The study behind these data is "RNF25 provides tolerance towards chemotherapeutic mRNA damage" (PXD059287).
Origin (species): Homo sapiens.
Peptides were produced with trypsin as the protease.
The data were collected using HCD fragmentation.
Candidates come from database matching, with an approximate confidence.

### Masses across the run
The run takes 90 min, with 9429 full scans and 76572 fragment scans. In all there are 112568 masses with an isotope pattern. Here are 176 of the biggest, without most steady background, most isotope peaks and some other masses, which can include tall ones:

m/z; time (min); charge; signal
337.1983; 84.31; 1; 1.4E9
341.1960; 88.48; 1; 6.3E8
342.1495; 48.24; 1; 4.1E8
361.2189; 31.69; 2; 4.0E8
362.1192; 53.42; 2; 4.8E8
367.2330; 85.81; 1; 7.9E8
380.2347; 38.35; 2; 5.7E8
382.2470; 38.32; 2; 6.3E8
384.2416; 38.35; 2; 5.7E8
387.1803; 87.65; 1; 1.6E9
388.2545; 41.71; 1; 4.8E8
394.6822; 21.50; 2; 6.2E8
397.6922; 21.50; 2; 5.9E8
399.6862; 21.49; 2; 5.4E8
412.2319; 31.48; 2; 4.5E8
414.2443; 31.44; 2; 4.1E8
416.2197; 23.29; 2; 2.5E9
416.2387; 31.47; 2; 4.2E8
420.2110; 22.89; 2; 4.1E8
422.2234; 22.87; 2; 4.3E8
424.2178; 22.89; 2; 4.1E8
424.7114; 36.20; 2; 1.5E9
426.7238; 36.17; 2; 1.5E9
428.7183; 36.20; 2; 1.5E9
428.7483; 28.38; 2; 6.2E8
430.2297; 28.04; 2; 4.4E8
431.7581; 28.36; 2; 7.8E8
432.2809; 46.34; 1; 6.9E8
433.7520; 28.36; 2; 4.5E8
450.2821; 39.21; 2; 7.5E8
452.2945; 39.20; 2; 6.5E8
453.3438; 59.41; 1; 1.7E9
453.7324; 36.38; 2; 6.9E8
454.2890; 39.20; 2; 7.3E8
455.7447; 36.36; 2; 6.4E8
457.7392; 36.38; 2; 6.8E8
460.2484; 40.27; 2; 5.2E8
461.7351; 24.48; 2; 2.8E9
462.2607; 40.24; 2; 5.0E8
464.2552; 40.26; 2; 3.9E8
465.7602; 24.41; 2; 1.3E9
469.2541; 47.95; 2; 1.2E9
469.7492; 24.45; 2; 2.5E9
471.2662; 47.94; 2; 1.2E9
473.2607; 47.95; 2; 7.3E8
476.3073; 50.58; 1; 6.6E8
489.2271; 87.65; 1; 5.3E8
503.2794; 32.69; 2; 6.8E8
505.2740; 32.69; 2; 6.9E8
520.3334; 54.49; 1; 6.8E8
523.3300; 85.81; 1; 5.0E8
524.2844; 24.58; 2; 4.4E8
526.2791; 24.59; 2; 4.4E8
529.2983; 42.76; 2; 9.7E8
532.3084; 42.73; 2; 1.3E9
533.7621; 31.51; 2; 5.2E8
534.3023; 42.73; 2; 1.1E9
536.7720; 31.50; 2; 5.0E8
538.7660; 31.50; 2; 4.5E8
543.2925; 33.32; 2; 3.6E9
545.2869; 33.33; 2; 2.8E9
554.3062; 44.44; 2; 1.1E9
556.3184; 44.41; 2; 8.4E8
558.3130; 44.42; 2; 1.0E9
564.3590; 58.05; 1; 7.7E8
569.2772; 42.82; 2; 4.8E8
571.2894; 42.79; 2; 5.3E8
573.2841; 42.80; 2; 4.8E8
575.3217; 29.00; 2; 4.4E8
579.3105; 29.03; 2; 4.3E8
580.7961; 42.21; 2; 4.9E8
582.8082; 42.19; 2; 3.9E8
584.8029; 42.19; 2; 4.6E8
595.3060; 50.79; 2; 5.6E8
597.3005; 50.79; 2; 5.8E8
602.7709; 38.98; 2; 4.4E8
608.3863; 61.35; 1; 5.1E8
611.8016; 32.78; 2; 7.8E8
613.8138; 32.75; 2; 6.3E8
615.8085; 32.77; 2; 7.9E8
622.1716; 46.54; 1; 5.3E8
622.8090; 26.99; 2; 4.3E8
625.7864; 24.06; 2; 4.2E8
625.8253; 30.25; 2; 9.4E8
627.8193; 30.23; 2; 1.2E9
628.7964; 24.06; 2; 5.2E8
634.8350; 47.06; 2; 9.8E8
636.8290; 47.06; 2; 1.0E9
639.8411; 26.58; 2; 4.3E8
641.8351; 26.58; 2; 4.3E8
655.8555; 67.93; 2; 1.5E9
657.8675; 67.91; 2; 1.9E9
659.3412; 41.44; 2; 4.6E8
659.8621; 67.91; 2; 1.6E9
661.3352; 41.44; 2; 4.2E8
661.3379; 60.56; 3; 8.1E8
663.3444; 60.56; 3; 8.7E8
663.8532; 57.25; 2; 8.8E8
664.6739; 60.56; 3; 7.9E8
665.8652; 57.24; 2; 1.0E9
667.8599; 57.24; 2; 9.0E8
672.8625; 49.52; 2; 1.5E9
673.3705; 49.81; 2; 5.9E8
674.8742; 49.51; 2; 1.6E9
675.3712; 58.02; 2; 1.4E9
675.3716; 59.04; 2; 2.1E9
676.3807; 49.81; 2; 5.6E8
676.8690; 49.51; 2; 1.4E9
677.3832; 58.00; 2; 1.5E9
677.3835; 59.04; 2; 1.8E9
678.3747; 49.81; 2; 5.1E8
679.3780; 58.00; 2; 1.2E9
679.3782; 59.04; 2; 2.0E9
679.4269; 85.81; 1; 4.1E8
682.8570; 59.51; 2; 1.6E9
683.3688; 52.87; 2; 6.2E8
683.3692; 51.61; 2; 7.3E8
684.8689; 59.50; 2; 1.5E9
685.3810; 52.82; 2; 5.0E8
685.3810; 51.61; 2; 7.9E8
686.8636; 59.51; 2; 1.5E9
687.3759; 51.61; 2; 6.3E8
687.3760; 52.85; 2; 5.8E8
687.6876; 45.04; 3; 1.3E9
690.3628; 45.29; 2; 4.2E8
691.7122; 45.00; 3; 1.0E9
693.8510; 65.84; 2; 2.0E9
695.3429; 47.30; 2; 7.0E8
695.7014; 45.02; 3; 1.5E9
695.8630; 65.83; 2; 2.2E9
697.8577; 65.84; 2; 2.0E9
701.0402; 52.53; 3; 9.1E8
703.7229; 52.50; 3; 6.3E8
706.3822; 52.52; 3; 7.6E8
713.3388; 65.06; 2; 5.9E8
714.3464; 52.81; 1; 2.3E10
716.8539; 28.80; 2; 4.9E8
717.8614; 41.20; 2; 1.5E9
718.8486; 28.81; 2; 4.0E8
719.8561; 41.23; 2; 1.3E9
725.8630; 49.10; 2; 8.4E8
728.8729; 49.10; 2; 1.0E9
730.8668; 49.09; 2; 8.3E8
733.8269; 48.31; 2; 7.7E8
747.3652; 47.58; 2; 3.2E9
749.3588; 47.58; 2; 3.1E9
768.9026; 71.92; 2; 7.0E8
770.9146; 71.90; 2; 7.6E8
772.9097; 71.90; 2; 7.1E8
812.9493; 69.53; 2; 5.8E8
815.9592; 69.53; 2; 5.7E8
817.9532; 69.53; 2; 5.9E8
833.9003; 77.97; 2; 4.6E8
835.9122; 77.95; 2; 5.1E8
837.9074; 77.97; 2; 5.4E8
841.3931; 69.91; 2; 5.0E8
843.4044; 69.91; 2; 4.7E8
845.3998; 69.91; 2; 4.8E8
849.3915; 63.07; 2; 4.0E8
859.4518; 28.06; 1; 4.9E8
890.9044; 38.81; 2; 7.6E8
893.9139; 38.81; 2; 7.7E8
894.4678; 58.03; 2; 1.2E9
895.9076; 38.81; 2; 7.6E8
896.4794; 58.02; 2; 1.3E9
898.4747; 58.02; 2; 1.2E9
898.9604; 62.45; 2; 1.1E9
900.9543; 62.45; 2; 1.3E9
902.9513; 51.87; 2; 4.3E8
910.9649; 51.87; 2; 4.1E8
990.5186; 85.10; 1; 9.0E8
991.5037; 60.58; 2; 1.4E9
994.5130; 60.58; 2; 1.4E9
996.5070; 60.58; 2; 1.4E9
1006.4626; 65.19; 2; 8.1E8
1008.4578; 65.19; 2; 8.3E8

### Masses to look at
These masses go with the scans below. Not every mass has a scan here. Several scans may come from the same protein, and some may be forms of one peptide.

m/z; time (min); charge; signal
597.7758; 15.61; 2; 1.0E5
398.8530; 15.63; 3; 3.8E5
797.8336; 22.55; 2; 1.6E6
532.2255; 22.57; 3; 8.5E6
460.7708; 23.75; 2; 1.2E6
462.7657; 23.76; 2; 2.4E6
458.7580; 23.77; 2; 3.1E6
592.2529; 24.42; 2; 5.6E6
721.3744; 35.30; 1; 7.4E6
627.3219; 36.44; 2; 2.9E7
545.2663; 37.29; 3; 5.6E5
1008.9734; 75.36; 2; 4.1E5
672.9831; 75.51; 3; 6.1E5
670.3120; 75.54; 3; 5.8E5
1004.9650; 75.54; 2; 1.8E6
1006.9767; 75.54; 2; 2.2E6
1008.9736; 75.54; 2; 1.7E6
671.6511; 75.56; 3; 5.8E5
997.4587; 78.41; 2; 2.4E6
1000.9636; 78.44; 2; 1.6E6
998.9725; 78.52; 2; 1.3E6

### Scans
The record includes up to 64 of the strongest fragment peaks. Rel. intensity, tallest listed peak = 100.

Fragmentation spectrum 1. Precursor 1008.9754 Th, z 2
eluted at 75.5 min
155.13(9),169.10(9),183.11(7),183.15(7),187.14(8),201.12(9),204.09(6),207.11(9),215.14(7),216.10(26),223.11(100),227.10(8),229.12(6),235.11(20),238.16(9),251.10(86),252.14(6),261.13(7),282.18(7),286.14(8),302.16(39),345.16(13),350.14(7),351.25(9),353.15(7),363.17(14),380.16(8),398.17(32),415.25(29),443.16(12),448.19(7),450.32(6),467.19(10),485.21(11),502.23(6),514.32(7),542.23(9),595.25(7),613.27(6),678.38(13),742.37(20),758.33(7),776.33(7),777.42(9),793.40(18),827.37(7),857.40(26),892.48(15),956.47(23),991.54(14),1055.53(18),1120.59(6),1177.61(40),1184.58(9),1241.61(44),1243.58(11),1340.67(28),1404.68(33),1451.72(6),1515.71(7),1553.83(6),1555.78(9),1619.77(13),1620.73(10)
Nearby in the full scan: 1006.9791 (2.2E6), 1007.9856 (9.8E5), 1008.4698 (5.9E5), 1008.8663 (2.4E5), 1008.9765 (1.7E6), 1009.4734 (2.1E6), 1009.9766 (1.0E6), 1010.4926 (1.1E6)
Fragment assignments: y(1) +K[+8.0142] 155.13, y(2) +M[+15.9949] 302.16, y(3) +I 415.25, y(4) +V 514.32, y(5) +C[+125.0477] 742.37, y(6) +D 857.40, y(7) +V 956.47, y(8) +V 1055.53, y(9) +E 1184.58, y(10) +G 1241.61, y(11) +Y 1404.68, y(13) +SQ 1619.77, b(2) +SY 251.10, b(3) +F 398.17, b(4) +S 485.21, b(5) +Q 613.27, b(6) +Y 776.33, y(2)-CH4SO 238.16, y(3)-CH4SO 351.25, y(4)-CH4SO 450.32, y(5)-CH4SO 678.38, y(6)-CH4SO 793.40, y(7)-CH4SO 892.48, y(8)-CH4SO 991.54, y(9)-CH4SO 1120.59, y(10)-CH4SO 1177.61, y(11)-CH4SO 1340.67, y(12)-NH3 1515.71, b(3)-H2O 380.16, b(4)-H2O 467.19, b(5)-H2O 595.25, a(2) 223.11, internal-EV-CO 201.12, internal-FS-CO 207.11, internal-SQ 216.10, internal-EV 229.12, internal-FS 235.11, internal-IM[+15.9949] 261.13, internal-GEV 286.14, internal-FSQ-H2O 345.16, internal-YGE 350.14, internal-FSQ 363.17, internal-VDC[+125.0477] 443.16, internal-VVDC[+125.0477] 542.23
Best candidate: SYFSQYGEVVDC[+125.0477]VIM[+15.9949]K[+8.0142], 0.90
Source protein: DAZ-associated protein 1 (DAZAP1, Q96EP5)

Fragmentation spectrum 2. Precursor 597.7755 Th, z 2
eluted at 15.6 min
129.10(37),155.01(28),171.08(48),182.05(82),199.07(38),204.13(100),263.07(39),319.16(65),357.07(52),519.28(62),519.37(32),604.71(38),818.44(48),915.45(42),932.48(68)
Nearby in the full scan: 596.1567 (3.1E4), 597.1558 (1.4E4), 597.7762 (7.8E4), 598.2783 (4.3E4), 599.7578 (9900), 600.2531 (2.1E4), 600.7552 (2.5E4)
Fragment assignments: y(2) +GK 204.13, y(3) +D 319.16, y(5) +SL 519.28, y(7) +GK(gg) 818.44, y(8) +N 932.48, b(2) +DM(ox) 263.07, y(1)-H2O 129.10, y(8)-NH3 915.45, b(2)-CH4SO 199.07
Best candidate: DM(ox)NGK(gg)SLDGK, 0.95
Source protein: RNA-binding motif protein, X chromosome (RBMX, P38159) (or a close relative)

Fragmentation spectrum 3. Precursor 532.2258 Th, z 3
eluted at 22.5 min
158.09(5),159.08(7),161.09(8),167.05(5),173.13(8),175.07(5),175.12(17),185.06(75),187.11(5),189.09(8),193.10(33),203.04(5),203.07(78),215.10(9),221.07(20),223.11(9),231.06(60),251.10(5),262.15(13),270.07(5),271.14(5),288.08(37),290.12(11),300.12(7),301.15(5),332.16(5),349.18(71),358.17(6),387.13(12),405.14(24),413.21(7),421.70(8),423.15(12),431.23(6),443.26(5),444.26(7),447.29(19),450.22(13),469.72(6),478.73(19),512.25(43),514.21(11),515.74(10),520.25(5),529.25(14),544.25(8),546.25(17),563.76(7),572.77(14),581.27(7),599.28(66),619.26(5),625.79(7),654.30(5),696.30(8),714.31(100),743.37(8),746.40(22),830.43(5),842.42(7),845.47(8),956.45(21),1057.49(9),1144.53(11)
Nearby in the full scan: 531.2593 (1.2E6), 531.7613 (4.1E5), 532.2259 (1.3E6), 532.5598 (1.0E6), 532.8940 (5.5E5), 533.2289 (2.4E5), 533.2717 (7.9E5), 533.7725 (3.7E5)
Fragment assignments: y(1) +R 175.12, y(2) +S 262.15, y(3) +S 349.18, y(4) +Y 512.25, y(5) +S 599.28, y(6) +D 714.31, y(7) +K(gg) 956.45, y(7)^2+ 478.73, y(8) +T 1057.49, y(8)^2+ 529.25, y(9) +S 1144.53, y(9)^2+ 572.77, y(10)^2+ +Y 654.30, b(2) +DD 231.06, b(3) +G 288.08, y(1)-NH3 158.09, y(3)-NH3 332.16, y(5)-H2O 581.27, y(6)-H2O 696.30, y(7)-H2O^2+ 469.72, y(8)-H2O^2+ 520.25, y(9)-H2O^2+ 563.76, b(3)-H2O 270.07, a(2) 203.07, internal-ST-CO 161.09, internal-SS 175.07, internal-ST 189.09, internal-YS-CO 223.11, internal-YS 251.10, internal-K(gg)D 358.17, internal-STK(gg)-H2O 413.21, internal-DGYS 423.15, internal-STK(gg) 431.23
Best candidate: DDGYSTK(gg)DSYSSR, 0.99
Source protein: RNA-binding motif protein, X chromosome (RBMX, P38159) (or a close relative)

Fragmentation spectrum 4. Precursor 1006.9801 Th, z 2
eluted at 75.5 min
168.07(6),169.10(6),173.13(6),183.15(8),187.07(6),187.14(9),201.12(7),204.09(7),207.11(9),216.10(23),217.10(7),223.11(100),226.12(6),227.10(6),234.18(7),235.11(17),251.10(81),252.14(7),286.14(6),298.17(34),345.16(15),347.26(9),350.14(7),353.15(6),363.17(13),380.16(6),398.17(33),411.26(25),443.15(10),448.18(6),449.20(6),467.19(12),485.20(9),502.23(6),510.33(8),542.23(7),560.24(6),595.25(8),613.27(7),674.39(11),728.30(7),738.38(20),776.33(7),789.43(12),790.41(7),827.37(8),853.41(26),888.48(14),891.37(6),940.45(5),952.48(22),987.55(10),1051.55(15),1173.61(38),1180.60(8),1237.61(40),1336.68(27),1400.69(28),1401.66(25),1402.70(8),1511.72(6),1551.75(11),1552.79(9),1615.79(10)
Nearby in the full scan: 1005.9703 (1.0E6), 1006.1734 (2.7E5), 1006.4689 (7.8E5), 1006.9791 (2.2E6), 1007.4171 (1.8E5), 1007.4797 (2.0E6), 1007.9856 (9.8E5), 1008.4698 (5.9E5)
Relative to scan 1, the neutral mass is about 3.99 Da lighter. Shared peaks include scan 1's b(2), b(3), b(4), b(5) and b(6). Moved by the same mass: scan 1's y(2) to 298.17, y(3) to 411.26, y(4) to 510.33, y(5) to 738.38, y(6) to 853.41.
Fragment assignments: y(2) +M[+15.9949]K[+4.0251] 298.17, y(3) +I 411.26, y(4) +V 510.33, y(5) +C[+125.0477] 738.38, y(6) +D 853.41, y(7) +V 952.48, y(8) +V 1051.55, y(9) +E 1180.60, y(10) +G 1237.61, y(11) +Y 1400.69, y(13) +SQ 1615.79, b(2) +SY 251.10, b(3) +F 398.17, b(4) +S 485.20, b(5) +Q 613.27, b(6) +Y 776.33, y(2)-CH4SO 234.18, y(3)-CH4SO 347.26, y(7)-CH4SO 888.48, y(8)-CH4SO 987.55, y(10)-CH4SO 1173.61, y(11)-CH4SO 1336.68, y(12)-NH3 1511.72, b(3)-H2O 380.16, b(4)-H2O 467.19, b(5)-H2O 595.25, a(2) 223.11, internal-GE 187.07, internal-FS-CO 207.11, internal-SQ 216.10, internal-FS-H2O 217.10, internal-FS 235.11, internal-GEV 286.14, internal-FSQ-H2O 345.16, internal-YGE 350.14, internal-FSQ 363.17, internal-VVDC[+125.0477] 542.23
Best candidate: SYFSQYGEVVDC[+125.0477]VIM[+15.9949]K[+4.0251], 0.90
Source protein: DAZ-associated protein 1 (DAZAP1, Q96EP5)

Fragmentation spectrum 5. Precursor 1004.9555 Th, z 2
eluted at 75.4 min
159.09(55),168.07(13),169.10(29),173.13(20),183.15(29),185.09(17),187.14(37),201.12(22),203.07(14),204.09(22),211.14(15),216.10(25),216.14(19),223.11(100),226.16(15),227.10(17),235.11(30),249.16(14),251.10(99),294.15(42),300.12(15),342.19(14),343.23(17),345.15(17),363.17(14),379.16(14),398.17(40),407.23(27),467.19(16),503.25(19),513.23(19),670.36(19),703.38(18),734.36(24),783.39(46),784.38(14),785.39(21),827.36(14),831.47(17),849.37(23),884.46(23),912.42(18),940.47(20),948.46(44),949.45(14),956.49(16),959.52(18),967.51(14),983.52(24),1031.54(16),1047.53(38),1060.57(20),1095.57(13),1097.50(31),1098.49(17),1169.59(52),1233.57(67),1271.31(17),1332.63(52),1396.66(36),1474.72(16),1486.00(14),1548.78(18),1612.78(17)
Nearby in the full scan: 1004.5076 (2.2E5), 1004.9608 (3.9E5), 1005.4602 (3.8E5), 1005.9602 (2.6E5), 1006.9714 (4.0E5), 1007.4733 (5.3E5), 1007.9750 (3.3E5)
Compared with scan 4, the neutral mass is about 4.05 Da lighter. Recurring here: that scan's b(2) and b(3). Moved by the same mass: that scan's y(10) to 1233.57, y(11) to 1396.66.
Fragment assignments: y(2) +M[+15.9949]K 294.15, y(3) +I 407.23, y(5) +C[+125.0477]V 734.36, y(7) +VD 948.46, y(8) +V 1047.53, y(10) +GE 1233.57, y(11) +Y 1396.66, b(2) +SY 251.10, b(3) +F 398.17, y(3)-CH4SO 343.23, y(6)-CH4SO 785.39, y(7)-CH4SO 884.46, y(8)-CH4SO 983.52, y(10)-CH4SO 1169.59, b(4)-H2O 467.19, a(2) 223.11, internal-FSQ-H2O 345.15, internal-FSQ 363.17, internal-SQY 379.16
Best candidate: SYFSQYGEVVDC[+125.0477]VIM[+15.9949]K, 0.90
Source protein: DAZ-associated protein 1 (DAZAP1, Q96EP5)

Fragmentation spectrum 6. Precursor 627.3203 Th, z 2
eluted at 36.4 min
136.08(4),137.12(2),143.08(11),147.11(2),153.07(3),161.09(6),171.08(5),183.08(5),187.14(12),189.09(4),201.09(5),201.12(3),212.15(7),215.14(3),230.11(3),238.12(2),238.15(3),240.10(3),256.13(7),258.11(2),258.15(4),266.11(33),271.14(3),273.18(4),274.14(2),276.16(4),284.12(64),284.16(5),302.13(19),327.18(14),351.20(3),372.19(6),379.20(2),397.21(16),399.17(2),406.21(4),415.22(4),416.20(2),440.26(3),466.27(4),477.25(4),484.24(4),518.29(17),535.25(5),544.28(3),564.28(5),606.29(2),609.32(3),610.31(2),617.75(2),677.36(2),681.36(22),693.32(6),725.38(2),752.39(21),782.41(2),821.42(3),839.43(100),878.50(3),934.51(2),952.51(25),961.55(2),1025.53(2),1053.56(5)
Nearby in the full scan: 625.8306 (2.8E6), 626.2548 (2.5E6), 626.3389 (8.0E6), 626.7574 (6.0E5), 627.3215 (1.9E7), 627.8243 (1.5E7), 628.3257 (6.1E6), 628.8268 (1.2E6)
Fragment assignments: y(1) +K 147.11, y(2) +E 276.16, y(3) +K(gg) 518.29, y(4) +Y 681.36, y(5) +A 752.39, y(6) +S 839.43, y(7) +I 952.51, y(8) +T 1053.56, b(2) +(ac)-AS 201.09, b(3) +T 302.13, b(4) +I 415.22, y(2)-H2O 258.15, y(6)-H2O 821.42, b(2)-H2O 183.08, b(3)-H2O 284.12, b(4)-H2O 397.21, b(5)-H2O 484.24, a(3) 274.14, internal-ST-CO 161.09, internal-ST-H2O 171.08, internal-TI-CO 187.14, internal-ST 189.09, internal-IS 201.12, internal-TI 215.14, internal-K(gg)E 372.19, internal-YK(gg) 406.21, internal-AYK(gg) 477.25, internal-YK(gg)E 535.25, internal-SAYK(gg) 564.28, internal-AYK(gg)E 606.29, Imm-Y 136.08
Best candidate: (ac)-ASTISAYK(gg)EK, 0.99
Source protein: Stathmin-3 (STMN3, Q9NZ72)

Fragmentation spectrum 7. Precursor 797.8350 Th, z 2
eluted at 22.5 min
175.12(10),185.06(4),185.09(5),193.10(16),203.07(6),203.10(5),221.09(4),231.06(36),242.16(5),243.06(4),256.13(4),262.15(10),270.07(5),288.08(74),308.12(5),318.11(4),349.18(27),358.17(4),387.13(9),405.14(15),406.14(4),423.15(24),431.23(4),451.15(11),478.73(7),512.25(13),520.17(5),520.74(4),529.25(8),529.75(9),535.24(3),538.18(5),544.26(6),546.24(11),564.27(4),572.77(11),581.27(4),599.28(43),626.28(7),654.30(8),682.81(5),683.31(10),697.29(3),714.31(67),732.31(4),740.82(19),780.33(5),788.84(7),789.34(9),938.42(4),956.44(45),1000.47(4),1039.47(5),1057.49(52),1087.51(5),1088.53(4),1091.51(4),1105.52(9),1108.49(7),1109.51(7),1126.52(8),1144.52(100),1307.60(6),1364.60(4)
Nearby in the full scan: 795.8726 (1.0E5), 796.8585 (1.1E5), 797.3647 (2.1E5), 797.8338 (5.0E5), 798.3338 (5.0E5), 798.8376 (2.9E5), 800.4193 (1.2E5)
The same neutral mass as scan 3, at another charge and at about the same time. The peaks in common include that scan's y(6), y(7), y(7)^2+, y(8), y(8)^2+, y(9), y(9)^2+ and y(10)^2+.
Fragment assignments: y(1) +R 175.12, y(2) +S 262.15, y(3) +S 349.18, y(4) +Y 512.25, y(5) +S 599.28, y(6) +D 714.31, y(7) +K(gg) 956.44, y(7)^2+ 478.73, y(8) +T 1057.49, y(8)^2+ 529.25, y(9) +S 1144.52, y(9)^2+ 572.77, y(10) +Y 1307.60, y(10)^2+ 654.30, y(11) +G 1364.60, y(11)^2+ 682.81, b(2) +DD 231.06, b(3) +G 288.08, b(4) +Y 451.15, b(5) +S 538.18, y(5)-H2O 581.27, y(6)-NH3 697.29, y(9)-H2O 1126.52, b(3)-H2O 270.07, b(5)-H2O 520.17, a(2) 203.07, a(4) 423.15, internal-GY-CO 193.10, internal-GY 221.09, internal-GYS 308.12, internal-K(gg)D 358.17, internal-STK(gg) 431.23, y(8)^2+ M+1 529.75
Best candidate: DDGYSTK(gg)DSYSSR, 0.99
Source protein: RNA-binding motif protein, X chromosome (RBMX, P38159) (or a close relative)

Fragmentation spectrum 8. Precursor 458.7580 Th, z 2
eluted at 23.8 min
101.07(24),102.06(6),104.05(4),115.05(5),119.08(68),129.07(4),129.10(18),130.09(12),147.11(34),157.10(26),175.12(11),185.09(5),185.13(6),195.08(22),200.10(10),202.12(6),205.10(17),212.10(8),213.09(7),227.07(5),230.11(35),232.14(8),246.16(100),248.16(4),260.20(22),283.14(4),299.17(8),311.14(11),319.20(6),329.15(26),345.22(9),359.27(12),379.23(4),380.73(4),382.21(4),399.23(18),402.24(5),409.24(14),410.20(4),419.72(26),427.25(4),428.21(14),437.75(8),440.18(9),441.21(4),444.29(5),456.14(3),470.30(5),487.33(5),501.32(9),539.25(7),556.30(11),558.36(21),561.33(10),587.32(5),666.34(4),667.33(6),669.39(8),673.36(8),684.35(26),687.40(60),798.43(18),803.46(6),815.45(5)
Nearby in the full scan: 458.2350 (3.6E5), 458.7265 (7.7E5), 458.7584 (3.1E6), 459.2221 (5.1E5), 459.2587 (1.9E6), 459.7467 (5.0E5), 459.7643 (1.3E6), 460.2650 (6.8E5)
Fragment assignments: y(1) +K 147.11, y(2) +L 260.20, y(3) +V 359.27, y(4) +Q 487.33, y(5) +A 558.36, y(6) +E 687.40, b(2) +TQ 230.11, y(1)-H2O 129.10, y(1)-NH3 130.09, y(4)-NH3 470.30, y(6)-H2O 669.39, y(7)-NH3 798.43, y(7)-H2O^2+ 399.23, b(2)-H2O 212.10, b(2)-NH3 213.09, a(2) 202.12, internal-AQV 299.17, internal-QEA-H2O 311.14, internal-QEA 329.15, internal-EAQV 428.21, Imm-Q 101.07, Imm-E 102.06
Best candidate: TQEAQVLK, 0.99
Source protein: Stathmin-3 (STMN3, Q9NZ72)

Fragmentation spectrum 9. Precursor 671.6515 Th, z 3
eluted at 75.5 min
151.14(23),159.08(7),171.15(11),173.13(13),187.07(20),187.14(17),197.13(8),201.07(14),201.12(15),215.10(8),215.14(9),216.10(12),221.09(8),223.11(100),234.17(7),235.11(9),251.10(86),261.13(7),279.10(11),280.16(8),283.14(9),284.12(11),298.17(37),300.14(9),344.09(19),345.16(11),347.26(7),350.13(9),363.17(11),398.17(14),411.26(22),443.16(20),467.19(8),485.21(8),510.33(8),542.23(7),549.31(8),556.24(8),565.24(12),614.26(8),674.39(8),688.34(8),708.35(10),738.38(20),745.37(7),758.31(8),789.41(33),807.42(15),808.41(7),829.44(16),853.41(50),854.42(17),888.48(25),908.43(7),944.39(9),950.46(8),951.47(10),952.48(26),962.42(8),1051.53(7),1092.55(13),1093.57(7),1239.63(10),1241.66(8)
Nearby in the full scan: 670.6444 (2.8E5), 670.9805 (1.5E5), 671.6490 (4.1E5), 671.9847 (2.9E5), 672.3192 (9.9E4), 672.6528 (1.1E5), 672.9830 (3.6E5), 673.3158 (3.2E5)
Same neutral mass as scan 4, at another charge and at about the same time. Recurring here: that scan's b(4), y(2), y(3), y(4), y(5), y(6), y(7) and y(8).
Fragment assignments: y(1) +K[+4.0251] 151.14, y(2) +M[+15.9949] 298.17, y(3) +I 411.26, y(4) +V 510.33, y(5) +C[+125.0477] 738.38, y(6) +D 853.41, y(7) +V 952.48, y(8) +V 1051.53, b(2) +SY 251.10, b(3) +F 398.17, b(4) +S 485.21, y(2)-CH4SO 234.17, y(2)-H2O 280.16, y(3)-CH4SO 347.26, y(5)-CH4SO 674.39, y(6)-CH4SO 789.41, y(7)-CH4SO 888.48, b(4)-H2O 467.19, b(6)-H2O 758.31, b(8)-H2O 944.39, a(2) 223.11, internal-GE-CO 159.08, internal-GE 187.07, internal-VD 215.10, internal-SQ 216.10, internal-YG 221.09, internal-FS 235.11, internal-IM[+15.9949] 261.13, internal-DC[+125.0477] 344.09, internal-FSQ-H2O 345.16, internal-YGE 350.13, internal-FSQ 363.17, internal-VDC[+125.0477] 443.16, internal-VVDC[+125.0477] 542.23
Best candidate: SYFSQYGEVVDC[+125.0477]VIM[+15.9949]K[+4.0251], 0.90
Source protein: DAZ-associated protein 1 (DAZAP1, Q96EP5)

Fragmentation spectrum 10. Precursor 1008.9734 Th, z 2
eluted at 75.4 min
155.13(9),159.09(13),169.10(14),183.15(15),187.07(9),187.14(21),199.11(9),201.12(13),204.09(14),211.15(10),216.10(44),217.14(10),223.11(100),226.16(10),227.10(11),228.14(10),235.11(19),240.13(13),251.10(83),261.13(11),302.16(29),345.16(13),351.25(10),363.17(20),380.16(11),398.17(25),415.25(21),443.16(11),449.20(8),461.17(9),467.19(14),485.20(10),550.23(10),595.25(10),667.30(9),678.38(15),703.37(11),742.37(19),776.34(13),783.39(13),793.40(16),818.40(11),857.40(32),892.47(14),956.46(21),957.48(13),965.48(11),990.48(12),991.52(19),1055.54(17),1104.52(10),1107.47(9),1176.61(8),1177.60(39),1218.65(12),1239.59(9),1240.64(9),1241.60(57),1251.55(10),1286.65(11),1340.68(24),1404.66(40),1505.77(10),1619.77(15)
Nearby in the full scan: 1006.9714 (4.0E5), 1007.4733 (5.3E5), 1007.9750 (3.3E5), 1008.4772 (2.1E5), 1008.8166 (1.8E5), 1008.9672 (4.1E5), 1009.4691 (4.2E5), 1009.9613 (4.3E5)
The same precursor as scan 1 and at about the same time. The peaks in common include scan 1's y(3), y(5), y(6), y(7), y(8), y(10), y(11) and y(13).
Fragment assignments: y(1) +K[+8.0142] 155.13, y(2) +M[+15.9949] 302.16, y(3) +I 415.25, y(5) +C[+125.0477]V 742.37, y(6) +D 857.40, y(7) +V 956.46, y(8) +V 1055.54, y(10) +GE 1241.60, y(11) +Y 1404.66, y(13) +SQ 1619.77, b(2) +SY 251.10, b(3) +F 398.17, b(4) +S 485.20, y(6)-CH4SO 793.40, y(7)-CH4SO 892.47, y(10)-CH4SO 1177.60, b(3)-H2O 380.16, b(4)-H2O 467.19, b(5)-H2O 595.25, a(2) 223.11, internal-GE 187.07, internal-SQ 216.10, internal-FS 235.11, internal-IM[+15.9949] 261.13, internal-FSQ-H2O 345.16, internal-FSQ 363.17, internal-VDC[+125.0477] 443.16
Best candidate: SYFSQYGEVVDC[+125.0477]VIM[+15.9949]K[+8.0142], 0.90
Source protein: DAZ-associated protein 1 (DAZAP1, Q96EP5)

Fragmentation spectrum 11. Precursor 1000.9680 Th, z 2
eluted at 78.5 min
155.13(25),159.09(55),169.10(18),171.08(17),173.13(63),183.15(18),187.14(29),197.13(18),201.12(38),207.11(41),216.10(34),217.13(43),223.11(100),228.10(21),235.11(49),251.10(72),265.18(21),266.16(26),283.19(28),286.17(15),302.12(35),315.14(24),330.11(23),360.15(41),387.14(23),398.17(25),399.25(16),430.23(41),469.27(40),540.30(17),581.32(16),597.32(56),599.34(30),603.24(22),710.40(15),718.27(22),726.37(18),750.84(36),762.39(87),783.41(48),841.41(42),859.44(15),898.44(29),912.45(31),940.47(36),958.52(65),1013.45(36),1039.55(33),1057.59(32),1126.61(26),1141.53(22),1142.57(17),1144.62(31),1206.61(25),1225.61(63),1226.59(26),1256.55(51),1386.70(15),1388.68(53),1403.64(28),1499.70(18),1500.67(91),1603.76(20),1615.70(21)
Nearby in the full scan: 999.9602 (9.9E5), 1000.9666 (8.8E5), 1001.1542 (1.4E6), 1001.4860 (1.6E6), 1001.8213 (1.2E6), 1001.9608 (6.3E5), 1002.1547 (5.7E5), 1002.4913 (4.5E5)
Against scan 10, the neutral mass is about 16.01 Da lighter. Shared peaks include that scan's b(2), b(3) and y(1). Moved by the same mass: that scan's y(5) to 726.37, y(7) to 940.47, y(10) to 1225.61, y(11) to 1388.68, y(13) to 1603.76.
Fragment assignments: y(1) +K[+8.0142] 155.13, y(2) +M 286.17, y(3) +I 399.25, y(5) +C[+125.0477]V 726.37, y(6) +D 841.41, y(7) +V 940.47, y(8) +V 1039.55, y(10) +GE 1225.61, y(11) +Y 1388.68, y(13) +SQ 1603.76, b(2) +SY 251.10, b(3) +F 398.17, y(12)-NH3 1499.70, a(2) 223.11
Best candidate: SYFSQYGEVVDC[+125.0477]VIMK[+8.0142], 0.90
Source protein: DAZ-associated protein 1 (DAZAP1, Q96EP5)

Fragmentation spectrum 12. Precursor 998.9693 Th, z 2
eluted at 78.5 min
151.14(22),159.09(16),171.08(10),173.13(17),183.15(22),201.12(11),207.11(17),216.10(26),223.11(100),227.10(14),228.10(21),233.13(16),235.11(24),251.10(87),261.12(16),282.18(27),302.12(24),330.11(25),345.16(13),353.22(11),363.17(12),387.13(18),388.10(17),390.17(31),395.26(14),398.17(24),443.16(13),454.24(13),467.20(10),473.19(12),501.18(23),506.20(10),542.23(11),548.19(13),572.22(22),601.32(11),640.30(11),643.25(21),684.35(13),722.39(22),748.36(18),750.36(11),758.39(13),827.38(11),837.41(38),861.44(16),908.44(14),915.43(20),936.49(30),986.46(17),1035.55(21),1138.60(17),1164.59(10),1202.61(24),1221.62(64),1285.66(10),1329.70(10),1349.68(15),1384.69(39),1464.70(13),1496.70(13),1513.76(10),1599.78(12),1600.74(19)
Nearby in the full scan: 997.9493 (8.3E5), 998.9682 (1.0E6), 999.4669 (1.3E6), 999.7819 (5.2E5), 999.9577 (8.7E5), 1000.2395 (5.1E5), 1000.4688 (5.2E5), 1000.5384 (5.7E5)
Compared with scan 9, the neutral mass is about 16.01 Da lighter. The peaks in common include that scan's b(2), b(3) and y(1). Moved by the same mass: that scan's y(5) to 722.39, y(6) to 837.41, y(7) to 936.49.
Fragment assignments: y(1) +K[+4.0251] 151.14, y(2) +M 282.18, y(3) +I 395.26, y(5) +C[+125.0477]V 722.39, y(6) +D 837.41, y(7) +V 936.49, y(8) +V 1035.55, y(9) +E 1164.59, y(10) +G 1221.62, y(11) +Y 1384.69, y(13) +SQ 1599.78, b(2) +SY 251.10, b(3) +F 398.17, y(12)-NH3^2+ 748.36, b(4)-H2O 467.20, a(2) 223.11, internal-FS-CO 207.11, internal-SQ 216.10, internal-FS 235.11, internal-FSQ-H2O 345.16, internal-FSQ 363.17, internal-VDC[+125.0477] 443.16, internal-VVDC[+125.0477] 542.23
Best candidate: SYFSQYGEVVDC[+125.0477]VIMK[+4.0251], 0.90
Source protein: DAZ-associated protein 1 (DAZAP1, Q96EP5)

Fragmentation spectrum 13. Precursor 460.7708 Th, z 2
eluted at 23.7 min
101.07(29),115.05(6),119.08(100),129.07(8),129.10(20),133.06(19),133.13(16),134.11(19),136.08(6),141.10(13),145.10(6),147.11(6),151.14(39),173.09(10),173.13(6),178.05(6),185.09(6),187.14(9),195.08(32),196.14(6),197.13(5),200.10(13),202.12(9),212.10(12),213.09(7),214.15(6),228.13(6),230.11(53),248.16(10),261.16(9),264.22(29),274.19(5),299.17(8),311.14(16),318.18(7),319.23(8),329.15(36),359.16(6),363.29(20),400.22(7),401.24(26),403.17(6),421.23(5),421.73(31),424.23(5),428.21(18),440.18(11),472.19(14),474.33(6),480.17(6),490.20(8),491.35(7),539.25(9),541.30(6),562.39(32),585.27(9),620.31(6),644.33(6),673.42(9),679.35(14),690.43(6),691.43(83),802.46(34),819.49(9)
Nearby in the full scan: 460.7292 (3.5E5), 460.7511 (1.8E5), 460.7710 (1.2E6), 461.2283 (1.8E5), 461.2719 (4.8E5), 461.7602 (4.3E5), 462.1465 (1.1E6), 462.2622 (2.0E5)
Compared with scan 8, the neutral mass is about 4.03 Da heavier. Shared peaks include that scan's b(2). Shifted by that mass: that scan's y(1) to 151.14, y(2) to 264.22, y(3) to 363.29, y(4) to 491.35, y(5) to 562.39.
Fragment assignments: y(1) +K(+4) 151.14, y(2) +L 264.22, y(3) +V 363.29, y(4) +Q 491.35, y(5) +A 562.39, y(6) +E 691.43, y(7) +Q 819.49, b(2) +TQ 230.11, b(3) +E 359.16, y(1)-H2O 133.13, y(1)-NH3 134.11, y(4)-NH3 474.33, y(6)-H2O 673.42, y(7)-NH3 802.46, y(7)-H2O^2+ 401.24, b(2)-H2O 212.10, b(2)-NH3 213.09, a(2) 202.12, internal-AQV 299.17, internal-QEA-H2O 311.14, internal-QEA 329.15, internal-EAQV 428.21, Imm-Q 101.07
Best candidate: TQEAQVLK(+4), 0.99
Source protein: Stathmin-3 (STMN3, Q9NZ72)

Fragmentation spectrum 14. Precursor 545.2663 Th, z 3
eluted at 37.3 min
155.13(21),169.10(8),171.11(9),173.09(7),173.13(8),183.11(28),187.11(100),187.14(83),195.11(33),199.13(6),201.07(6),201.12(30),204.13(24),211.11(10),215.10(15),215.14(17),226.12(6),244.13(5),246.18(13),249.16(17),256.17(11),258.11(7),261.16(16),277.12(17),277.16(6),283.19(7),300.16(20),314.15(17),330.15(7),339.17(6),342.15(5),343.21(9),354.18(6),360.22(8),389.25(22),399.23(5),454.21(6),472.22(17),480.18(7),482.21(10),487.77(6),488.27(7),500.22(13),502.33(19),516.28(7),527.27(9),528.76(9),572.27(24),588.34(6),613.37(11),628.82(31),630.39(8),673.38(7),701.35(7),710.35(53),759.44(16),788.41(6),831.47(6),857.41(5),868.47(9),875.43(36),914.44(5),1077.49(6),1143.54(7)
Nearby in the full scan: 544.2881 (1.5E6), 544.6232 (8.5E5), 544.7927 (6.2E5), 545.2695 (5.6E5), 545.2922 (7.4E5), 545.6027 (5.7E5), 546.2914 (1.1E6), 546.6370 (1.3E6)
Fragment assignments: y(1) +K(+8) 155.13, y(2) +T 256.17, y(3) +S 343.21, y(9)^2+ 528.76, y(10) +S 1143.54, y(10)^2+ 572.27, y(11)^2+ +L 628.82, y(12)^2+ +Y 710.35, b(2) +DV 215.10, y(12)-H2O^2+ 701.35, a(2) 187.11
Best candidate: DVYLSPR(+10)DDGYSTK(+8), 0.99
Source protein: RNA-binding motif protein, X chromosome (RBMX, P38159) (or a close relative)

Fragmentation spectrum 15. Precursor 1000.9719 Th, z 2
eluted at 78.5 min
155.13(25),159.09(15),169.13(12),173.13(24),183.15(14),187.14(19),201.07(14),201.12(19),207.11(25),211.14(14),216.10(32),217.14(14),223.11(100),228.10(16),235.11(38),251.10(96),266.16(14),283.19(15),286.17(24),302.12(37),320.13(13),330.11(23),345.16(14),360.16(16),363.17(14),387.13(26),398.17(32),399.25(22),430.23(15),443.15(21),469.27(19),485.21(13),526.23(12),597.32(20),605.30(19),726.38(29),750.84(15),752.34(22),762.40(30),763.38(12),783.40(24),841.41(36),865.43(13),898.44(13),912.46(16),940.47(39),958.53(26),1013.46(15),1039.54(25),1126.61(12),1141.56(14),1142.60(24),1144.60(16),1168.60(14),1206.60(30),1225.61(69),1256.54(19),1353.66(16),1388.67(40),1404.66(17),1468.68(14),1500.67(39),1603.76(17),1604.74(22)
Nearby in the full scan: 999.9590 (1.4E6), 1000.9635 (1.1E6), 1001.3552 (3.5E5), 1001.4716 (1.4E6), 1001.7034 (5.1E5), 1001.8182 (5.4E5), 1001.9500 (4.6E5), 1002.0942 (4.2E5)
Same precursor as scan 11 and at about the same time. Recurring here: that scan's y(3), y(5), y(6), y(7), y(8), y(10), y(11) and y(13).
Fragment assignments: y(1) +K[+8.0142] 155.13, y(2) +M 286.17, y(3) +I 399.25, y(5) +C[+125.0477]V 726.38, y(6) +D 841.41, y(7) +V 940.47, y(8) +V 1039.54, y(9) +E 1168.60, y(10) +G 1225.61, y(11) +Y 1388.67, y(13) +SQ 1603.76, b(2) +SY 251.10, b(3) +F 398.17, b(4) +S 485.21, a(2) 223.11, internal-FSQ-H2O 345.16, internal-FSQ 363.17, internal-YFSQ 526.23
Best candidate: SYFSQYGEVVDC[+125.0477]VIMK[+8.0142], 0.90
Source protein: DAZ-associated protein 1 (DAZAP1, Q96EP5)

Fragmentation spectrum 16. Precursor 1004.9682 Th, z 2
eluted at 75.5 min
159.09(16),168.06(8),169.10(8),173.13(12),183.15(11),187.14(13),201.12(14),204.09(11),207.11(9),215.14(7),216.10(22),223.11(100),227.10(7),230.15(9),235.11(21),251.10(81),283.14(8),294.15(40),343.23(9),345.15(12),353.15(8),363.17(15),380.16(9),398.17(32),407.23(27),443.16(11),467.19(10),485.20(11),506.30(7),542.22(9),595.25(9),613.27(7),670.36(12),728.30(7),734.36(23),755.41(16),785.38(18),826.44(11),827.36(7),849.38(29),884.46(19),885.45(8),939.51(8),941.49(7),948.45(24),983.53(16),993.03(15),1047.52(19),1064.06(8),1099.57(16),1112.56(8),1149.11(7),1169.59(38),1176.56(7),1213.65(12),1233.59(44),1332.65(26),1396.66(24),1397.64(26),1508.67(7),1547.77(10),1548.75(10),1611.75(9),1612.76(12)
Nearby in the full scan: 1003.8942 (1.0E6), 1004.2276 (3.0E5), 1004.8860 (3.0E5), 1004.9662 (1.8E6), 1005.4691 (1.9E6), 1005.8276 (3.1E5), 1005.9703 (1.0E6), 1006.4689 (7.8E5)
The same precursor as scan 5 and at about the same time. Shared peaks include scan 5's b(3), y(2), y(3), y(5), y(7), y(8), y(10) and y(11).
Fragment assignments: y(2) +M[+15.9949]K 294.15, y(3) +I 407.23, y(4) +V 506.30, y(5) +C[+125.0477] 734.36, y(6) +D 849.38, y(7) +V 948.45, y(8) +V 1047.52, y(9) +E 1176.56, y(10) +G 1233.59, y(11) +Y 1396.66, y(13) +SQ 1611.75, b(2) +SY 251.10, b(3) +F 398.17, b(4) +S 485.20, b(5) +Q 613.27, y(2)-CH4SO 230.15, y(3)-CH4SO 343.23, y(5)-CH4SO 670.36, y(6)-CH4SO 785.38, y(7)-CH4SO 884.46, y(8)-CH4SO 983.53, y(10)-CH4SO 1169.59, y(11)-CH4SO 1332.65, b(3)-H2O 380.16, b(4)-H2O 467.19, b(5)-H2O 595.25, a(2) 223.11, internal-FS-CO 207.11, internal-SQ 216.10, internal-FS 235.11, internal-FSQ-H2O 345.15, internal-FSQ 363.17, y(13) M+1 1612.76
Best candidate: SYFSQYGEVVDC[+125.0477]VIM[+15.9949]K, 0.90
Source protein: DAZ-associated protein 1 (DAZAP1, Q96EP5)

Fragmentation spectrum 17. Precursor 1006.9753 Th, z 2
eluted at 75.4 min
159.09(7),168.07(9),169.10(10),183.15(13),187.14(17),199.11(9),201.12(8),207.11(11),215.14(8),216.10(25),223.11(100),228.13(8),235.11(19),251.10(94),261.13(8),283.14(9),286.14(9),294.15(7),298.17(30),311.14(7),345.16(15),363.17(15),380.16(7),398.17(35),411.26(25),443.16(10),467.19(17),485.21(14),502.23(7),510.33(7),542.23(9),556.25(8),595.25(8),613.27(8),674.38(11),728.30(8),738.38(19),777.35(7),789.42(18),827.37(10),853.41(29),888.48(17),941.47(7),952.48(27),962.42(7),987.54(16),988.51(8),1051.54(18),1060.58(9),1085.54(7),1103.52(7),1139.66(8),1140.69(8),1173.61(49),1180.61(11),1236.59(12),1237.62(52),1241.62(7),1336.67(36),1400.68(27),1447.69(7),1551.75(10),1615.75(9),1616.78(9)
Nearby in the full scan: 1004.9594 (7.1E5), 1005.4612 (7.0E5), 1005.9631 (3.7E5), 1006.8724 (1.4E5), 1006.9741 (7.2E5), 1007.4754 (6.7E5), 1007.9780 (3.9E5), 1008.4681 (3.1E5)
Same neutral mass as scan 9, in a different charge state and at about the same time. The peaks in common include scan 9's b(4), y(2), y(3), y(4), y(5), y(6), y(7) and y(8).
Fragment assignments: y(2) +M[+15.9949]K[+4.0251] 298.17, y(3) +I 411.26, y(4) +V 510.33, y(5) +C[+125.0477] 738.38, y(6) +D 853.41, y(7) +V 952.48, y(8) +V 1051.54, y(10) +GE 1237.62, y(11) +Y 1400.68, y(13) +SQ 1615.75, b(2) +SY 251.10, b(3) +F 398.17, b(4) +S 485.21, b(5) +Q 613.27, y(5)-CH4SO 674.38, y(7)-CH4SO 888.48, y(8)-CH4SO 987.54, y(10)-CH4SO 1173.61, y(11)-CH4SO 1336.67, b(3)-H2O 380.16, b(4)-H2O 467.19, b(5)-H2O 595.25, a(2) 223.11, internal-FS-CO 207.11, internal-SQ 216.10, internal-FS 235.11, internal-IM[+15.9949] 261.13, internal-YF-CO 283.14, internal-GEV 286.14, internal-YF 311.14, internal-FSQ-H2O 345.16, internal-FSQ 363.17, internal-VDC[+125.0477] 443.16, internal-VVDC[+125.0477] 542.23, internal-DC[+125.0477]VI 556.25
Best candidate: SYFSQYGEVVDC[+125.0477]VIM[+15.9949]K[+4.0251], 0.90
Source protein: DAZ-associated protein 1 (DAZAP1, Q96EP5)

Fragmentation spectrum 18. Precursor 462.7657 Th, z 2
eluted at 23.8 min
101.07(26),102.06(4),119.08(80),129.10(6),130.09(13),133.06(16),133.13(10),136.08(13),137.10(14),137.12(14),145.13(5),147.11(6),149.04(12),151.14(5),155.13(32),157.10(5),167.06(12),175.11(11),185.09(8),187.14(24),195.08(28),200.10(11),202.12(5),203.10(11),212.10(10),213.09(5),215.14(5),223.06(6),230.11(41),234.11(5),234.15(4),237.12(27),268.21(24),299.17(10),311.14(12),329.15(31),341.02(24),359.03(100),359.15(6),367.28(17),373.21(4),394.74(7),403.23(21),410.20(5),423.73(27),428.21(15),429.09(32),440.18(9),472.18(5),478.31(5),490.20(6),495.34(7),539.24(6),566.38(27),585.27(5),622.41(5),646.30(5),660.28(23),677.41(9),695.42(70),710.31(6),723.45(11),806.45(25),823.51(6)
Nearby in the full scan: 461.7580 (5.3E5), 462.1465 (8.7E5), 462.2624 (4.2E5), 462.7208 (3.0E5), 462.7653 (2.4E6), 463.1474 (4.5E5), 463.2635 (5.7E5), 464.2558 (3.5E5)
Compared with scan 8, this peptide measures about 8.02 Da heavier. Shared peaks include scan 8's b(2). Shifted by that mass: that scan's y(1) to 155.13, y(2) to 268.21, y(3) to 367.28, y(4) to 495.34, y(5) to 566.38.
Fragment assignments: y(1) +K(+8) 155.13, y(2) +L 268.21, y(3) +V 367.28, y(4) +Q 495.34, y(5) +A 566.38, y(6) +E 695.42, b(2) +TQ 230.11, y(1)-H2O 137.12, y(4)-NH3 478.31, y(6)-H2O 677.41, y(7)-NH3 806.45, y(7)-H2O^2+ 403.23, b(2)-H2O 212.10, b(2)-NH3 213.09, a(2) 202.12, internal-AQV 299.17, internal-QEA-H2O 311.14, internal-QEA 329.15, internal-EAQV 428.21, Imm-Q 101.07, Imm-E 102.06
Best candidate: TQEAQVLK(+8), 0.99
Source protein: Stathmin-3 (STMN3, Q9NZ72)

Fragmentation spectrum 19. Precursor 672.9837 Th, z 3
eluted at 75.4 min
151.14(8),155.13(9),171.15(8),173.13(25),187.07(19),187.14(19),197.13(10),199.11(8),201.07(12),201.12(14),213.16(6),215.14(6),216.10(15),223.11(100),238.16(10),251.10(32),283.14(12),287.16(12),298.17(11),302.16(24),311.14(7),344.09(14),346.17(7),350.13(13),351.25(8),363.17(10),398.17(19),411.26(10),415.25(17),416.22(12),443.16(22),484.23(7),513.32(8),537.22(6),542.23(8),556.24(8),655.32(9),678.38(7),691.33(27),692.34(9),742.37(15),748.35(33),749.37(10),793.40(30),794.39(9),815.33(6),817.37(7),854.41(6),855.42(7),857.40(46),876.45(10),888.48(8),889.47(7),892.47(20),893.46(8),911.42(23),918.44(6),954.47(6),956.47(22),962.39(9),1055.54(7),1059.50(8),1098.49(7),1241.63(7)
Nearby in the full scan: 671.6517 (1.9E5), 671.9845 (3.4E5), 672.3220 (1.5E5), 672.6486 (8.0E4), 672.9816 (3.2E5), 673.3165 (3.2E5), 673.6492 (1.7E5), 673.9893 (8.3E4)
The same neutral mass as scan 10, in a different charge state and at about the same time. Recurring here: that scan's b(3), y(1), y(2), y(3), y(5), y(6), y(7) and y(8).
Fragment assignments: y(1) +K[+8.0142] 155.13, y(2) +M[+15.9949] 302.16, y(3) +I 415.25, y(5) +C[+125.0477]V 742.37, y(6) +D 857.40, y(7) +V 956.47, y(8) +V 1055.54, b(2) +SY 251.10, b(3) +F 398.17, b(8) 962.39, y(2)-CH4SO 238.16, y(3)-CH4SO 351.25, y(5)-CH4SO 678.38, y(6)-CH4SO 793.40, y(7)-CH4SO 892.47, b(7)-H2O 815.33, a(2) 223.11, internal-YGE 350.13, internal-FSQ 363.17, internal-VDC[+125.0477] 443.16, internal-VVDC[+125.0477] 542.23, internal-DC[+125.0477]VI 556.24
Best candidate: SYFSQYGEVVDC[+125.0477]VIM[+15.9949]K[+8.0142], 0.90
Source protein: DAZ-associated protein 1 (DAZAP1, Q96EP5)

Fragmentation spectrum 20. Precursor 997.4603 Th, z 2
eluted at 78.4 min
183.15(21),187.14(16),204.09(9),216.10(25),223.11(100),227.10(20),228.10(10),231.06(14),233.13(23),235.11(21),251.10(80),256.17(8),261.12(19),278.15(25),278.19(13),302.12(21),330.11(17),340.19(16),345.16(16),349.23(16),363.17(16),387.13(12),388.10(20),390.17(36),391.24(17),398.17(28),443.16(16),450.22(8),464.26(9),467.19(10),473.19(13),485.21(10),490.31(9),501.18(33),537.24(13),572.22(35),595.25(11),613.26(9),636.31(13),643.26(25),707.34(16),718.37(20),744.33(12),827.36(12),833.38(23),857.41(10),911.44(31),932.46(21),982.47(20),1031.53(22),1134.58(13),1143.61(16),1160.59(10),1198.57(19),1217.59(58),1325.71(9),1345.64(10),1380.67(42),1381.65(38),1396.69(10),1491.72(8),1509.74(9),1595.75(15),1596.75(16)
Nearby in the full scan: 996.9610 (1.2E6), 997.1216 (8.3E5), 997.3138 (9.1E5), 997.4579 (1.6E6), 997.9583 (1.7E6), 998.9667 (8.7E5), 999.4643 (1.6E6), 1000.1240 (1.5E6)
Fragment assignments: y(2) +MK 278.15, y(3) +I 391.24, y(4) +V 490.31, y(5) +C[+125.0477] 718.37, y(6) +D 833.38, y(7) +V 932.46, y(8) +V 1031.53, y(10) +GE 1217.59, y(11) +Y 1380.67, y(13) +SQ 1595.75, b(2) +SY 251.10, b(3) +F 398.17, b(4) +S 485.21, b(5) +Q 613.26, y(2)-NH3 261.12, b(4)-H2O 467.19, b(5)-H2O 595.25, a(2) 223.11, internal-SQ 216.10, internal-FS 235.11, internal-VDC[+125.0477] 443.16, y(13) M+1 1596.75
Best candidate: SYFSQYGEVVDC[+125.0477]VIMK as its M+1 isotope, 0.90
Source protein: DAZ-associated protein 1 (DAZAP1, Q96EP5)

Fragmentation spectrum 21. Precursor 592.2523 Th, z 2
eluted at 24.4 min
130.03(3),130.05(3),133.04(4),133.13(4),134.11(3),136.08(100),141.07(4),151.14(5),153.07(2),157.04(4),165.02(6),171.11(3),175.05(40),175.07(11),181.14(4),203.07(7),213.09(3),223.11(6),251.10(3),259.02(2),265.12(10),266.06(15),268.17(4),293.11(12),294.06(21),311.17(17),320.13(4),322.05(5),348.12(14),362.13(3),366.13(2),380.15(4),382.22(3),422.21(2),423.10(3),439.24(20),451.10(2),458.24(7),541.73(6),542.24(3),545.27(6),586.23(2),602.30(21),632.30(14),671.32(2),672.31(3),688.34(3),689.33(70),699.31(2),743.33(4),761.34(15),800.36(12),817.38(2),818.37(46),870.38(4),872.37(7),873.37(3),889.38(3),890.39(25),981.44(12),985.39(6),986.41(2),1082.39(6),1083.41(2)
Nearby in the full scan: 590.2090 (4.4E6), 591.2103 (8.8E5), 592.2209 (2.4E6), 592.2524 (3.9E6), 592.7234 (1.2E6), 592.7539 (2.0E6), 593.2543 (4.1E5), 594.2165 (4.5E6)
Fragment assignments: y(1) +R(+6) 181.14, y(2) +S 268.17, y(3) +N 382.22, y(4) +G 439.24, y(5) +Y 602.30, y(6) +S 689.33, y(7) +E 818.37, y(8) +Y 981.44, b(2) +DS 203.07, b(3) +Y 366.13, y(4)-NH3 422.21, y(6)-H2O 671.32, y(6)-NH3 672.31, y(7)-H2O 800.36, b(3)-H2O 348.12, a(2) 175.07, internal-SY-CO 223.11, internal-SY 251.10, internal-YE-CO 265.12, internal-YE 293.11, internal-SYE-H2O 362.13, internal-SYE 380.15, Imm-Y 136.08
Best candidate: DSYESYGNSR(+6), 0.99
Source protein: RNA-binding motif protein, X chromosome (RBMX, P38159) (or a close relative)

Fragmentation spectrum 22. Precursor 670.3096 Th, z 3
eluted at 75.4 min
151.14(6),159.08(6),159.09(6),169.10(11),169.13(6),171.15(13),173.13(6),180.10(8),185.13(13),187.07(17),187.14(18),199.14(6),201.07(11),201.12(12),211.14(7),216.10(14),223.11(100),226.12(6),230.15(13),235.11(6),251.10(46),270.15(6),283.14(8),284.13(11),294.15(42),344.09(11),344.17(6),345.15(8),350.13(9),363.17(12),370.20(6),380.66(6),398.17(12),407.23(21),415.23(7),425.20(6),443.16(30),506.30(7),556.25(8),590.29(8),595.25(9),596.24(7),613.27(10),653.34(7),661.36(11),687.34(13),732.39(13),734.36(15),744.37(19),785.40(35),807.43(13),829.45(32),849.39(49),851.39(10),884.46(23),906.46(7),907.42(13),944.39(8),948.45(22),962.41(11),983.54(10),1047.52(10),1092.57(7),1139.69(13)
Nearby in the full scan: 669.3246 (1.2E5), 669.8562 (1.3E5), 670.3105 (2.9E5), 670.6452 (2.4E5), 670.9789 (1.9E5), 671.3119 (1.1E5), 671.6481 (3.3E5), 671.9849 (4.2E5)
Same neutral mass as scan 5, at another charge and at about the same time. The peaks in common include scan 5's b(2), b(3), y(2), y(3), y(5), y(7) and y(8).
Fragment assignments: y(2) +M[+15.9949]K 294.15, y(3) +I 407.23, y(4) +V 506.30, y(5) +C[+125.0477] 734.36, y(6) +D 849.39, y(6)^2+ 425.20, y(7) +V 948.45, y(8) +V 1047.52, b(2) +SY 251.10, b(3) +F 398.17, b(5) +SQ 613.27, b(8) +YGE 962.41, y(2)-CH4SO 230.15, y(7)-CH4SO 884.46, b(5)-H2O 595.25, b(5)-NH3 596.24, b(8)-H2O 944.39, a(2) 223.11, internal-GE-CO 159.08, internal-VV-CO 171.15, internal-GE 187.07, internal-VV 199.14, internal-SQ 216.10, internal-FS 235.11, internal-DC[+125.0477] 344.09, internal-FSQ-H2O 345.15, internal-YGE 350.13, internal-FSQ 363.17, internal-VDC[+125.0477] 443.16
Best candidate: SYFSQYGEVVDC[+125.0477]VIM[+15.9949]K, 0.90
Source protein: DAZ-associated protein 1 (DAZAP1, Q96EP5)

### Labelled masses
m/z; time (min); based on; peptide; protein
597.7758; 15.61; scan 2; DM(ox)NGK(gg)SLDGK; RBMX (or a close relative)
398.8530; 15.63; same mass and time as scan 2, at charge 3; DM(ox)NGK(gg)SLDGK; RBMX (or a close relative)
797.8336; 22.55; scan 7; DDGYSTK(gg)DSYSSR; RBMX (or a close relative)
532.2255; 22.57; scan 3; DDGYSTK(gg)DSYSSR; RBMX (or a close relative)
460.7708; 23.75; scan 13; TQEAQVLK(+4); STMN3
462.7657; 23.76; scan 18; TQEAQVLK(+8); STMN3
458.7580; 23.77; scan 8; TQEAQVLK; STMN3
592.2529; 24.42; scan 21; DSYESYGNSR(+6); RBMX (or a close relative)
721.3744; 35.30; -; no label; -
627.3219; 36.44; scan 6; (ac)-ASTISAYK(gg)EK; STMN3
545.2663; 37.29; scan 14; DVYLSPR(+10)DDGYSTK(+8); RBMX (or a close relative)
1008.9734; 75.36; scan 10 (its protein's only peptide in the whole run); SYFSQYGEVVDC[+125.0477]VIM[+15.9949]K[+8.0142]; DAZAP1 (rests on one peptide)
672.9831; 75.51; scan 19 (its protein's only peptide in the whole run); SYFSQYGEVVDC[+125.0477]VIM[+15.9949]K[+8.0142]; DAZAP1 (rests on one peptide)
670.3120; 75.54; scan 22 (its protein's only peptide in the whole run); SYFSQYGEVVDC[+125.0477]VIM[+15.9949]K; DAZAP1 (rests on one peptide)
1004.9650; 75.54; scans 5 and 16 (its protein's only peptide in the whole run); SYFSQYGEVVDC[+125.0477]VIM[+15.9949]K; DAZAP1 (rests on one peptide)
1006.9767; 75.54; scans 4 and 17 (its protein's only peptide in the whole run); SYFSQYGEVVDC[+125.0477]VIM[+15.9949]K[+4.0251]; DAZAP1 (rests on one peptide)
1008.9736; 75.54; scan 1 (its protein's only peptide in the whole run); SYFSQYGEVVDC[+125.0477]VIM[+15.9949]K[+8.0142]; DAZAP1 (rests on one peptide)
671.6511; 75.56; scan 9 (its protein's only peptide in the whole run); SYFSQYGEVVDC[+125.0477]VIM[+15.9949]K[+4.0251]; DAZAP1 (rests on one peptide)
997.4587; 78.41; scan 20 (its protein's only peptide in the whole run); SYFSQYGEVVDC[+125.0477]VIMK as its M+1 isotope; DAZAP1 (rests on one peptide)
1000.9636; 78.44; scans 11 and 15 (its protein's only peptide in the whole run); SYFSQYGEVVDC[+125.0477]VIMK[+8.0142]; DAZAP1 (rests on one peptide)
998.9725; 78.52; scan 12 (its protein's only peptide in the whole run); SYFSQYGEVVDC[+125.0477]VIMK[+4.0251]; DAZAP1 (rests on one peptide)

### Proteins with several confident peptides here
- Scans 2, 3, 7, 14 and 21: 4 peptides of RNA-binding motif protein, X chromosome (RBMX, P38159). These scans cover residues 68-77, 204-223 and 283-292 of its 391 residues. Each could also come from a close relative.
- Scans 6, 8, 13 and 18: 2 peptides of Stathmin-3 (STMN3, Q9NZ72). These scans cover residues 2-11 and 98-105 of its 180 residues.